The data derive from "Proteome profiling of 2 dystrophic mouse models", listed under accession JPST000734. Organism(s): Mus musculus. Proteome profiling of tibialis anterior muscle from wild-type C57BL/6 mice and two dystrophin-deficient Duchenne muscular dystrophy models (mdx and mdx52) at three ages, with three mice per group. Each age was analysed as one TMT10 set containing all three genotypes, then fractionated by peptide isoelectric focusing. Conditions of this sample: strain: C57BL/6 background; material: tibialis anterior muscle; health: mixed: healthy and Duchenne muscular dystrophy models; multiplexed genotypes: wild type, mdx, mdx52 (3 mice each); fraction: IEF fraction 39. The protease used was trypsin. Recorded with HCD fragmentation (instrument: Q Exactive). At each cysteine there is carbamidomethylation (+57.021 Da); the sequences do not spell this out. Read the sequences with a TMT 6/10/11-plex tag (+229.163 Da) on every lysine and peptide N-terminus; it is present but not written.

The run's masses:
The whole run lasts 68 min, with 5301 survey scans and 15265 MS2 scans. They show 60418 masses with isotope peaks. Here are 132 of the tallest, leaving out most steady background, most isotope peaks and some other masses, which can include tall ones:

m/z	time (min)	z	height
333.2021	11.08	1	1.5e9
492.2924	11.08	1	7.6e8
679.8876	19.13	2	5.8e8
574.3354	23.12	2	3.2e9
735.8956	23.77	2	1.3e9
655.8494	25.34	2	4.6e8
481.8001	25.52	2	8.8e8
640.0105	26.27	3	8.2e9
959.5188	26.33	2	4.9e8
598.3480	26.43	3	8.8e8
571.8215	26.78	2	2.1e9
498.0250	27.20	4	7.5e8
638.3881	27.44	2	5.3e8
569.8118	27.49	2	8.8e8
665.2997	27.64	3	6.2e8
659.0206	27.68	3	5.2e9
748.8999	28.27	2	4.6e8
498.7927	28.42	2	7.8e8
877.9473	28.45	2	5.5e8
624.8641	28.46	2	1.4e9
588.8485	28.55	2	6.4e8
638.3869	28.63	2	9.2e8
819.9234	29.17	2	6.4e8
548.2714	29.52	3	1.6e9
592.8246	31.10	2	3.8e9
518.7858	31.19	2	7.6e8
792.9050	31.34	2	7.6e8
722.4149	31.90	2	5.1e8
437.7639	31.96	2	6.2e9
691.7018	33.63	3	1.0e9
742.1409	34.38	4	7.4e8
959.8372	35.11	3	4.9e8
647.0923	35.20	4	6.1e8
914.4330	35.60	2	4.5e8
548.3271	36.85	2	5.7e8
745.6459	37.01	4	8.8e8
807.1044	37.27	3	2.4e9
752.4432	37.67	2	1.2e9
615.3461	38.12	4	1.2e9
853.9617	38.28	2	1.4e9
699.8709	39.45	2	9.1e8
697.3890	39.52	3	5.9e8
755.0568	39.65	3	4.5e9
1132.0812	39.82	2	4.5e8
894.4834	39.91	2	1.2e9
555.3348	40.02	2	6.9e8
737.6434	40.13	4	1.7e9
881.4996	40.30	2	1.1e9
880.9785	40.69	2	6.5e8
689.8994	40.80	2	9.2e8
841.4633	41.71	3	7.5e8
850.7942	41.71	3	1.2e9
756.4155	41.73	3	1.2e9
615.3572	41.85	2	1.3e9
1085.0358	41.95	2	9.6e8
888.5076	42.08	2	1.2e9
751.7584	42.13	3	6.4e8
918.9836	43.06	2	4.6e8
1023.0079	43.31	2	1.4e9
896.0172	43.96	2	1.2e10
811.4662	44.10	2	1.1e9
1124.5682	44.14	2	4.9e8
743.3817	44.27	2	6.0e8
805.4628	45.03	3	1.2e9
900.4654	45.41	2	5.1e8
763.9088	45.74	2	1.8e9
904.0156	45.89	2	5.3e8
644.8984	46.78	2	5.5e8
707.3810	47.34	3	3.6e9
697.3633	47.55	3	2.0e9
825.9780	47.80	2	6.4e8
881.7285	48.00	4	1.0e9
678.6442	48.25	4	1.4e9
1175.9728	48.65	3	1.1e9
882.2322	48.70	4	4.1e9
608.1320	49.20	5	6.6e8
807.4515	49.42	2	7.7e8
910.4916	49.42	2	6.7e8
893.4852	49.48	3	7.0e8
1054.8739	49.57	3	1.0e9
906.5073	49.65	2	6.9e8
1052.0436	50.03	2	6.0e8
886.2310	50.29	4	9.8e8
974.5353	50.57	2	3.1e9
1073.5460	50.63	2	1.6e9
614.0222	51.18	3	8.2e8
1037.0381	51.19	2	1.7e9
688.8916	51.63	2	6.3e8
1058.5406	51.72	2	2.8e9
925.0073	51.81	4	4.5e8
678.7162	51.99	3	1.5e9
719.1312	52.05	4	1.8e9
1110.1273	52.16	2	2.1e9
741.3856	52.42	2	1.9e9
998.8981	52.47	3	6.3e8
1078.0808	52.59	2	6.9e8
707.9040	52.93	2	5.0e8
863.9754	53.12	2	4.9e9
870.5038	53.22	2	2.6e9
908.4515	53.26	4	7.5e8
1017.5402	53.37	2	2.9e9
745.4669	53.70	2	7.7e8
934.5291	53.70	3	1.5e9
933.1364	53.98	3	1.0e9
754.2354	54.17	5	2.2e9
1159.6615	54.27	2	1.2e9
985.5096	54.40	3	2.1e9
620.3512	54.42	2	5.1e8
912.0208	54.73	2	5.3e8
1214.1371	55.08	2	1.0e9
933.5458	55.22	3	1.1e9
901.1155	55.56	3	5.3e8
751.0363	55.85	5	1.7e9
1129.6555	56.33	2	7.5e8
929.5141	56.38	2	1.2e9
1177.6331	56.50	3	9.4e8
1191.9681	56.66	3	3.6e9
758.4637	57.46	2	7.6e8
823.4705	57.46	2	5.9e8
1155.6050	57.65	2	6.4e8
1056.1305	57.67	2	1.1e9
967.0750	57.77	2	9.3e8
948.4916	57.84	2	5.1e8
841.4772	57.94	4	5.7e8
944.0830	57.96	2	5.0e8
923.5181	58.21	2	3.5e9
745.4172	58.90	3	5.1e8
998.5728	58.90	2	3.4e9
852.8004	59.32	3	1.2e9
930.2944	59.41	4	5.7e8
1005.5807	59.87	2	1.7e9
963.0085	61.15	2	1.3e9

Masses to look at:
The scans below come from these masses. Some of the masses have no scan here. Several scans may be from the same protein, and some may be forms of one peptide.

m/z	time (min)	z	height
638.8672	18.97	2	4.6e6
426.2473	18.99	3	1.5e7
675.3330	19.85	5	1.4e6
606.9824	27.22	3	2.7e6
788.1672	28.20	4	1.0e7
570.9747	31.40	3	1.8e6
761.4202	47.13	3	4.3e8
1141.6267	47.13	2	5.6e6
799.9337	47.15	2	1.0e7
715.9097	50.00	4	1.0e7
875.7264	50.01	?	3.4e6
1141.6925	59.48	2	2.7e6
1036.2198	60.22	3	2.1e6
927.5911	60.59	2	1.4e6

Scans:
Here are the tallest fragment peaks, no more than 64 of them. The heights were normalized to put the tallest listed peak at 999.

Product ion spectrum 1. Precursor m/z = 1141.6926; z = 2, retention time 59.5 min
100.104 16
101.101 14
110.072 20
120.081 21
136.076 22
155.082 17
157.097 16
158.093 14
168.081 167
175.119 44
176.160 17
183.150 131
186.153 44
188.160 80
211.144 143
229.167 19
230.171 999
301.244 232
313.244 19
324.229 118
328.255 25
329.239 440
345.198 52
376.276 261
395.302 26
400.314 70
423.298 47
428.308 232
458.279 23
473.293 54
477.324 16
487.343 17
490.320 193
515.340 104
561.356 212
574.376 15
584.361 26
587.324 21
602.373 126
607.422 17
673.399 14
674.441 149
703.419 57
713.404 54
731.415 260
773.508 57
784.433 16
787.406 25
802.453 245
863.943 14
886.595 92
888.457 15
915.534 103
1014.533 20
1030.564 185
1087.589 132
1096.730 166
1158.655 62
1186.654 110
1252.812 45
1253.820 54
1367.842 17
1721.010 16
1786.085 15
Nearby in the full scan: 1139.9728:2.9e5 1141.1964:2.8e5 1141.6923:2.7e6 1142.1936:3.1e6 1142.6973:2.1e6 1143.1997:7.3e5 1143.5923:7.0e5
Peak labels: 230.171: cleaved tag | 329.239: b1 | 376.276: y1 | 731.415: b5 | 802.453: b6 | 428.308: b2 | 301.244: a1 | 561.356: y3 | 490.320: y2 | 1030.564: b8 | 1096.730: y8 | 674.441: y4 | 211.144: internal PI | 1087.589: b9 | 183.150: internal PI-CO | 602.373: b4 | 324.229: internal PIL | 1186.654: b10 | 515.340: b3 | 915.534: b7 | 886.595: y6 | 400.314: a2 | 1158.655: a10 | 773.508: y5 | 703.419: a5 | 1253.820: y10+i | 713.404: b5-H2O | 473.293: y2-NH3 | 423.298: internal VPIL | 1252.812: y10 | 584.361: b4-H2O | 1367.842: y11 | 607.422: internal PILVLA | 487.343: a3 | 157.097: internal GV | 574.376: a4
Peptide: VVSSEALDGVPILVLANK
P(correct): 0.99
Other possibilities: none found

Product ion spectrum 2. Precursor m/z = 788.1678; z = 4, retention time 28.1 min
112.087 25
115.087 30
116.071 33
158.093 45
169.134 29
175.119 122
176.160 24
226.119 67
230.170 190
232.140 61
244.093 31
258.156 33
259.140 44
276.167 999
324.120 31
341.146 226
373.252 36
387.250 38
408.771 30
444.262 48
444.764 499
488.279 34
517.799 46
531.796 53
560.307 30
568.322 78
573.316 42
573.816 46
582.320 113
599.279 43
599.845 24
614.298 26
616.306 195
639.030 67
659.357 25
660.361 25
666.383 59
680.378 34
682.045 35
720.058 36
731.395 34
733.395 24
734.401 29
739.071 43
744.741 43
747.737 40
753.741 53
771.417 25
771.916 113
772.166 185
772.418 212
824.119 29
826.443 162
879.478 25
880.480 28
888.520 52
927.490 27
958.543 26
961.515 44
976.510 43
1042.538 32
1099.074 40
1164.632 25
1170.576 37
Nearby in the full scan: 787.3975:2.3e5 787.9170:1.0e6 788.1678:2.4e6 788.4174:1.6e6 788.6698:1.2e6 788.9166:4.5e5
Peak labels: 276.167: y2 | 444.764: b4^2 | 341.146: internal PQD | 772.418: prec-CH4SO^4+2i | 616.306: y5 | 230.170: cleaved tag | 772.166: prec-CH4SO^4+i | 826.443: y7 | 175.119: y1 | 771.916: prec-CH4SO^4 | 582.320: b7^2 | 226.119: internal PQ | 531.796: b6^2 | 888.520: b4 | 573.816: b7-H2O^2+i | 158.093: y1-NH3 | 259.140: y2-NH3 | 599.279: y5-NH3 | 573.316: b7-H2O^2 | 387.250: b3^2 | 1170.576: y10 | 488.279: b5^2 | 680.378: b9^2 | 258.156: y2-H2O | 244.093: internal EN | 927.490: y8 | 112.087: imm(R-NH3) | 660.361: b12^3
Peptide: GKEDSSTPVM[+15.9949]KDENTPIPQDTR as its M+1 isotope
P(correct): 0.95
Other possibilities: none found

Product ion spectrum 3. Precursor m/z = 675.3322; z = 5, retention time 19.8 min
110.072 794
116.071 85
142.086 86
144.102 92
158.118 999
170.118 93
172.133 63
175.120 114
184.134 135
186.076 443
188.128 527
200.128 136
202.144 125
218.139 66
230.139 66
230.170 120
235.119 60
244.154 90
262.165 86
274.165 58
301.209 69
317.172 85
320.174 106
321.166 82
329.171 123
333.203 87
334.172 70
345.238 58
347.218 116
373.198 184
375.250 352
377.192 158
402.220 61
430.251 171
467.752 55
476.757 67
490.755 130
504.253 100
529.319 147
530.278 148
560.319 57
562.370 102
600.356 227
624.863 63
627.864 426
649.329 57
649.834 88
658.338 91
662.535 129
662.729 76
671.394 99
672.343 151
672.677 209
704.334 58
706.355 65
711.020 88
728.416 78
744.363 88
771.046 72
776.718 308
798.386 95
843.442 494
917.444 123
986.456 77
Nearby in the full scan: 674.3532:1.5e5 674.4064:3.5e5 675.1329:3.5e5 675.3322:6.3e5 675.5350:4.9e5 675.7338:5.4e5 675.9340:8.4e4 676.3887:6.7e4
Peak labels: 110.072: imm(H) | 843.442: b7 | 600.356: b4 | 430.251: b2 | 530.278: b9-H2O^2 | 529.319: b3 | 490.755: b8^2 | 917.444: y8 | 230.170: cleaved tag | 175.120: y1 | 504.253: y4 | 671.394: b5 | 728.416: b6 | 301.209: b1 | 704.334: y6
Peptide: AEVAAGDHPTDAEM[+15.9949]KGERN[+0.9840]NVAENQSR as its M+1 isotope
P(correct): 0.85
Other possibilities: none found

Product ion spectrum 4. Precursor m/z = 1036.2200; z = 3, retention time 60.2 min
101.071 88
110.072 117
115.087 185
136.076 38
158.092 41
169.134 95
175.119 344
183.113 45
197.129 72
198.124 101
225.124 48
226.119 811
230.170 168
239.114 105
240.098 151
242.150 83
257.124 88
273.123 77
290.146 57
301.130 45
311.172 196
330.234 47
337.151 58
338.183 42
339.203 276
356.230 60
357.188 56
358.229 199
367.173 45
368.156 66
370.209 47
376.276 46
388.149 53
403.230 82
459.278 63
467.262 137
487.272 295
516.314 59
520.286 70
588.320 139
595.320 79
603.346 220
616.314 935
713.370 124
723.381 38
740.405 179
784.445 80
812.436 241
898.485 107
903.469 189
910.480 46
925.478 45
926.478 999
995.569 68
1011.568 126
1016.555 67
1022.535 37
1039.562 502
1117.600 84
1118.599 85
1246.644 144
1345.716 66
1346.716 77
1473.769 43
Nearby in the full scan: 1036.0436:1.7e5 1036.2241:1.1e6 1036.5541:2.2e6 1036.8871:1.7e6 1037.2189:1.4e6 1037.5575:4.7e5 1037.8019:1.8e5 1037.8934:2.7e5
Peak labels: 926.478: b6 | 616.314: b3 | 226.119: internal PQ | 1039.562: b7 | 175.119: y1 | 487.272: b2 | 339.203: internal IPQ | 812.436: b5 | 603.346: y5 | 358.229: b1 | 311.172: internal PVN | 903.469: y7 | 740.405: y6 | 230.170: cleaved tag | 1246.644: y10 | 588.320: a3 | 467.262: internal PQLQ | 1011.568: a7 | 713.370: b4 | 110.072: imm(H) | 898.485: a6 | 198.124: internal PQ-CO | 169.134: internal PV-CO | 257.124: internal QQ | 101.071: imm(Q) | 1118.599: b8-H2O | 1117.600: y9 | 242.150: internal QL | 403.230: y3 | 784.445: a5 | 595.320: internal PQLQQ | 273.123: y2-NH3 | 1346.716: y11+i | 197.129: internal PV | 1016.555: y8 | 1345.716: y11 | 459.278: a2 | 516.314: y4 | 290.146: y2 | 330.234: a1 | 370.209: internal QLQ | 301.130: internal YH | 1473.769: y12 | 338.183: internal HSL | 158.092: y1-NH3 | 723.381: y6-NH3 | 136.076: imm(Y) | 1022.535: b7-NH3
Peptide: QEEPVNIPQLQQQVETLYHSLLDR
P(correct): 0.99
Other possibilities: none found

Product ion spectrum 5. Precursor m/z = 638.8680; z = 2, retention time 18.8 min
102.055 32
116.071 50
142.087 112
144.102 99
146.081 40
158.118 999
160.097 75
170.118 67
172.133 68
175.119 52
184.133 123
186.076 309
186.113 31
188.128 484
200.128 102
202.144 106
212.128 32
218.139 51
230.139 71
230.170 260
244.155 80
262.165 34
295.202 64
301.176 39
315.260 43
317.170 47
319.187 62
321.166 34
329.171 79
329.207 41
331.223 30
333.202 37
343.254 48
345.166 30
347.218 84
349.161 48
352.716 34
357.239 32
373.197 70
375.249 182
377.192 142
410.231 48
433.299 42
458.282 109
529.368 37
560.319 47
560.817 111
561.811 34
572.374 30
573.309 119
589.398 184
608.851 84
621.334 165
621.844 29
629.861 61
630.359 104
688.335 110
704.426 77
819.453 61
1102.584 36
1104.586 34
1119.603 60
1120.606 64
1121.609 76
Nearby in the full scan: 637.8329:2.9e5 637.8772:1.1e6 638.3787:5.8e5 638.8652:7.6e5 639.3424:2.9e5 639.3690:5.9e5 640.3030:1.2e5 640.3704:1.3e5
Peak labels: 230.170: cleaved tag | 589.398: y3 | 573.309: b3 | 688.335: b4 | 458.282: b2 | 630.359: prec-NH3^2 | 704.426: y4 | 819.453: y5 | 629.861: prec-H2O^2 | 175.119: y1 | 343.254: b1 | 410.231: y5^2 | 315.260: a1 | 352.716: y4^2 | 572.374: y3-NH3
Peptide: IDDDKGR
P(correct): 0.95
Other possibilities: none found

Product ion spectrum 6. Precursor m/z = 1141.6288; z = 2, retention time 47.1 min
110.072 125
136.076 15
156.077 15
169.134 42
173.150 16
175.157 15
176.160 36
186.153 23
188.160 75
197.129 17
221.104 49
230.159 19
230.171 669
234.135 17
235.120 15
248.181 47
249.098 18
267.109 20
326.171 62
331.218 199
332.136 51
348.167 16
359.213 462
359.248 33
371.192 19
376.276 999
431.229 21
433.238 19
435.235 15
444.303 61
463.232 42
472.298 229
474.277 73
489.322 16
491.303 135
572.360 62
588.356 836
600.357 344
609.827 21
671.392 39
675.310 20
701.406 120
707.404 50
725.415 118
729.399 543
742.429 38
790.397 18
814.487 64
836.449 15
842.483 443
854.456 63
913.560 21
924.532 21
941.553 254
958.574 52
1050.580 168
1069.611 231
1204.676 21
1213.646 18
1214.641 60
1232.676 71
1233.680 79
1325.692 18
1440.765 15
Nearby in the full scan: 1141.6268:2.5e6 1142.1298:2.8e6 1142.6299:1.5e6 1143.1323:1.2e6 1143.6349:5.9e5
Peak labels: 376.276: y1 | 588.356: y3 | 230.171: cleaved tag | 729.399: b4 | 359.213: b1 | 842.483: b5 | 600.357: b3 | 941.553: b6 | 1069.611: b7 | 472.298: b2 | 331.218: a1 | 1050.580: y7 | 491.303: y2 | 110.072: imm(H) | 701.406: a4 | 725.415: y4 | 1233.680: b8+i | 474.277: y2-NH3 | 1232.676: b8 | 814.487: a5 | 854.456: y5 | 572.360: a3 | 326.171: internal PVE | 444.303: a2 | 707.404: y4-H2O | 169.134: internal PV-CO | 463.232: internal PVEH | 359.248: y1-NH3 | 924.532: b6-NH3 | 1204.676: a8 | 913.560: a6 | 675.310: internal PVEHPD | 267.109: internal EH | 371.192: internal LQE | 1213.646: y8 | 249.098: internal EH-H2O | 197.129: internal PV | 235.120: internal HP | 136.076: imm(Y) | 836.449: y5-H2O | 1440.765: y10
Peptide: ELQELVQYPVEHPDK
P(correct): 0.99
Other possibilities: none found

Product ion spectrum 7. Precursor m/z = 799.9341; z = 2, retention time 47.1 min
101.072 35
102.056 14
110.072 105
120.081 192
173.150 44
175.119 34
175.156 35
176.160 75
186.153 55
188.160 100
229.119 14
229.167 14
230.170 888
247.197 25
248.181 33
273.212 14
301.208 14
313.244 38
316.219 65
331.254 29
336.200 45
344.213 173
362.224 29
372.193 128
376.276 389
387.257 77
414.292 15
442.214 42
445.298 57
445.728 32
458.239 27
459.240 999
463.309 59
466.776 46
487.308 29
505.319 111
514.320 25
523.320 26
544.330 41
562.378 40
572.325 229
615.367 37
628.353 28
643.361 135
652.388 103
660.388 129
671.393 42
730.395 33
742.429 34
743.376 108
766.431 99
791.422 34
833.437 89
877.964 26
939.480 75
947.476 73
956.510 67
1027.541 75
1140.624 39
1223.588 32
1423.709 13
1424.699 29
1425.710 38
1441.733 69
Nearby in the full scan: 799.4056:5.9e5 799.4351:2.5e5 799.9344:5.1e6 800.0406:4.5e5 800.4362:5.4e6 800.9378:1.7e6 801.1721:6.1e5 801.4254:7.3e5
Peak labels: 459.240: b2 | 230.170: cleaved tag | 376.276: y1 | 572.325: b3 | 120.081: imm(F) | 344.213: b1 | 643.361: b4 | 505.319: y2 | 652.388: y3 | 766.431: y4 | 833.437: b5 | 939.480: y5-NH3 | 1027.541: y6 | 947.476: b6 | 956.510: y5 | 316.219: a1 | 442.214: b2-NH3 | 544.330: a3 | 1140.624: y7 | 615.367: a4 | 791.422: prec-NH3^2 | 1223.588: b8 | 487.308: y2-H2O | 102.056: imm(E) | 229.119: internal DI
Peptide: NDIAW[+3.9949]NFEK
P(correct): 0.90
Other possibilities: none found

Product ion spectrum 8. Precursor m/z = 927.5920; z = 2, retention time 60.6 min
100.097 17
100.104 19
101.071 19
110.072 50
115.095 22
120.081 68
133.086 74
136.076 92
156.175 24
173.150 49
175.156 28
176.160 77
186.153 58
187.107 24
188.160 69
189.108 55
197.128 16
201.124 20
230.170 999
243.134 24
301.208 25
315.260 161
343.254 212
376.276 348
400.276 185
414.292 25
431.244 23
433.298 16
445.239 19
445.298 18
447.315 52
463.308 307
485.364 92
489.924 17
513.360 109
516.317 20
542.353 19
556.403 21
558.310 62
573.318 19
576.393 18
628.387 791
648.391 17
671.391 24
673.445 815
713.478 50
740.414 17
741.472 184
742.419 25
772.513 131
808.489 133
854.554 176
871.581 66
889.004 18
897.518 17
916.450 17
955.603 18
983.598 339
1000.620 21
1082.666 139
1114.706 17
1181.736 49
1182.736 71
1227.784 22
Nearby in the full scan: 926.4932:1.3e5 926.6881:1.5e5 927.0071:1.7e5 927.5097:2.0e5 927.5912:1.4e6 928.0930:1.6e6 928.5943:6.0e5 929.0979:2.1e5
Peak labels: 230.170: cleaved tag | 673.445: y4 | 628.387: b4 | 376.276: y1 | 983.598: b7 | 463.308: y2 | 343.254: b1 | 400.276: b2 | 741.472: b5 | 854.554: b6 | 315.260: a1 | 1082.666: b8 | 772.513: y5 | 513.360: b3 | 485.364: a3 | 1182.736: b9+i | 871.581: y6 | 713.478: a5 | 1181.736: b9 | 243.134: internal LE | 1000.620: y7 | 201.124: internal IS | 445.298: y2-H2O | 576.393: y3 | 955.603: a7 | 197.128: internal VP
Peptide: LGLDILEVVPISK
P(correct): 0.99
Other possibilities: none found

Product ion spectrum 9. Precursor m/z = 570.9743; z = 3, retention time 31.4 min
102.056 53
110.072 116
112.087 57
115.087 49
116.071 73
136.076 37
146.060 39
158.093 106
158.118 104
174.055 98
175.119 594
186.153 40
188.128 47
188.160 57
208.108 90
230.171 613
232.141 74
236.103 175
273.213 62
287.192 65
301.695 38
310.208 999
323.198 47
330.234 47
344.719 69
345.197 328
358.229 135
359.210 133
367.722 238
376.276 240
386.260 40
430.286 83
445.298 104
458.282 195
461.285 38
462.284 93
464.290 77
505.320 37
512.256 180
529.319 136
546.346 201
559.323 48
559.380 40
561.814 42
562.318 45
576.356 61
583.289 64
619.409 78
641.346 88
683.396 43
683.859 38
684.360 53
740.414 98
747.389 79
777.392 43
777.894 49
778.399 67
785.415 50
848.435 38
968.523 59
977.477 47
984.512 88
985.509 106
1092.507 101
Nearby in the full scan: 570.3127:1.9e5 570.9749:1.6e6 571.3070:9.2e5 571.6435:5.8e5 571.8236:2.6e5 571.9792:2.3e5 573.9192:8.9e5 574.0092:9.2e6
Peak labels: 310.208: y3^2 | 230.171: cleaved tag | 175.119: y1 | 345.197: b1 | 367.722: y4^2 | 458.282: b2 | 529.319: b3 | 359.210: y4-NH3^2 | 158.093: y1-NH3 | 445.298: internal SK | 1092.507: b7 | 430.286: a2 | 747.389: b4 | 619.409: y3 | 583.289: y7-NH3^2 | 112.087: imm(R-NH3) | 102.056: imm(E) | 684.360: y9^2+i | 977.477: b6 | 683.859: y9^2 | 301.695: y3-NH3^2 | 848.435: b5
Peptide: DIAW[+31.9898]TEDSKR
P(correct): 0.90
Other possibilities: none found

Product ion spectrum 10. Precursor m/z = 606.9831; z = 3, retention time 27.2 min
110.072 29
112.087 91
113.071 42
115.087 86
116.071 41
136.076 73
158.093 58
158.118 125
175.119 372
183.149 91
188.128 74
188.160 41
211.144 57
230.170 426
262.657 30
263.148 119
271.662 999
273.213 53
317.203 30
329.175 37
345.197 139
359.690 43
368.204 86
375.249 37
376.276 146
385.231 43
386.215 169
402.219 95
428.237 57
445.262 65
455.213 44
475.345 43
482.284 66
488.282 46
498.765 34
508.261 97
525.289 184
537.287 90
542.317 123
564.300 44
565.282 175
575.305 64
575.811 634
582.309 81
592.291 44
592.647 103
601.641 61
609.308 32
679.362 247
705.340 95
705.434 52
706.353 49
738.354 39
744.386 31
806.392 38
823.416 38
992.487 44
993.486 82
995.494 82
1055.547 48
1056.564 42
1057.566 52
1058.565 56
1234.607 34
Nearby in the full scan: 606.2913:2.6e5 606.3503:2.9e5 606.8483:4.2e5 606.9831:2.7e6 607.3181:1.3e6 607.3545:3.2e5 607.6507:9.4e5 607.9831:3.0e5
Peak labels: 271.662: y4^2 | 230.170: cleaved tag | 175.119: y1 | 525.289: y4-NH3 | 565.282: b3 | 345.197: b1 | 542.317: y4 | 263.148: y4-NH3^2 | 402.219: b2 | 112.087: imm(R-NH3) | 537.287: a3 | 368.204: internal PNR | 136.076: imm(Y) | 445.262: y3 | 158.093: y1-NH3 | 428.237: y3-NH3 | 455.213: internal PLED | 329.175: y5^2 | 498.765: y8^2 | 317.203: a1
Peptide: DGYRTPLEDPNRR as its M+1 isotope
P(correct): 0.90
Other possibilities: none found

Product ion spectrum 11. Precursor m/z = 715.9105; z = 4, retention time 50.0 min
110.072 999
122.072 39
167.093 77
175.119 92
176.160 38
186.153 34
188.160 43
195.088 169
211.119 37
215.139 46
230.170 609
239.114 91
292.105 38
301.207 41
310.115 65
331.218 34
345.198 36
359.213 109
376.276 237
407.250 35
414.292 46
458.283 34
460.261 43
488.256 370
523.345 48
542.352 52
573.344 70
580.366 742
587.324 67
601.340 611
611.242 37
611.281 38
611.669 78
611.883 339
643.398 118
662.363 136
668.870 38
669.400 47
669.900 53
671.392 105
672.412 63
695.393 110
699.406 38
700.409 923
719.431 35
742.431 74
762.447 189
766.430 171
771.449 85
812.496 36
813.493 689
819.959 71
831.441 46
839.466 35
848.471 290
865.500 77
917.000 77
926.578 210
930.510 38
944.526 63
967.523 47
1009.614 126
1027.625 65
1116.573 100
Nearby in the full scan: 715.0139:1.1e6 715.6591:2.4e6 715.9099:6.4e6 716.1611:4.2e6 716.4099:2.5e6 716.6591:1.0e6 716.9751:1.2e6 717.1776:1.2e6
Peak labels: 110.072: imm(H) | 700.409: b4 | 580.366: y3 | 813.493: b5 | 601.340: b3 | 230.170: cleaved tag | 488.256: b2 | 611.883: y7^2 | 848.471: y12^2 | 376.276: y1 | 926.578: b6 | 762.447: y10^2 | 766.430: y5 | 195.088: internal HG | 1009.614: b7-H2O | 643.398: internal DKVA | 695.393: y4 | 359.213: b1 | 239.114: internal TH | 611.669: y13^3 | 167.093: internal HG-CO | 865.500: y6 | 917.000: y13^2 | 819.959: y11^2 | 573.344: a3 | 1027.625: b7 | 310.115: internal HGD | 672.412: a4 | 669.900: y8^2+i | 523.345: y2 | 669.400: y8^2 | 967.523: y14^2 | 215.139: internal LT | 460.261: a2 | 668.870: b10^2 | 211.119: internal TH-CO | 839.466: y12-H2O^2 | 331.218: a1
Peptide: EEIVLLTHGDSVDKVADGFK as its M+1 isotope
P(correct): 0.99
Other possibilities: none found

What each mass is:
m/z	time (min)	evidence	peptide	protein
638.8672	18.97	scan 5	IDDDKGR	Phkb
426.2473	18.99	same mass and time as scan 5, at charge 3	IDDDKGR	Phkb
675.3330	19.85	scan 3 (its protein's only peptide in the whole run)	AEVAAGDHPTDAEM[+15.9949]KGERN[+0.9840]NVAENQSR as its M+1 isotope	Fkbp4 (rests on one peptide)
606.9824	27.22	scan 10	DGYRTPLEDPNRR as its M+1 isotope	Phkb
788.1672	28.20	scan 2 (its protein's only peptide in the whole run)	GKEDSSTPVM[+15.9949]KDENTPIPQDTR as its M+1 isotope	Dis3l2 (rests on one peptide)
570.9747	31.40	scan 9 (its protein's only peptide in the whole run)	DIAW[+31.9898]TEDSKR	Wdr1 (rests on one peptide)
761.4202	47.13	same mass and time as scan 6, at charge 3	ELQELVQYPVEHPDK	Vcp
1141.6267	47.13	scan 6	ELQELVQYPVEHPDK	Vcp
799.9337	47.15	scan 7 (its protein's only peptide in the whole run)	NDIAW[+3.9949]NFEK	Gpx1 (rests on one peptide)
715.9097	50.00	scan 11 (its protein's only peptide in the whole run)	EEIVLLTHGDSVDKVADGFK as its M+1 isotope	Gmps (rests on one peptide)
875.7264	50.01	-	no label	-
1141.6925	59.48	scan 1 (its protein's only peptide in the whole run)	VVSSEALDGVPILVLANK	Arfrp1 (rests on one peptide)
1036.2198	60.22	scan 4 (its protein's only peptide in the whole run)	QEEPVNIPQLQQQVETLYHSLLDR	Spta1 (rests on one peptide)
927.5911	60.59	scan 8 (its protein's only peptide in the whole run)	LGLDILEVVPISK	Dhx40 (rests on one peptide)

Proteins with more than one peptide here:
- Scans 5 and 10: 2 peptides of Phosphorylase b kinase regulatory subunit beta (Phkb, Q7TSH2). These scans cover residues 96-102 and 328-340 of its 1085 residues.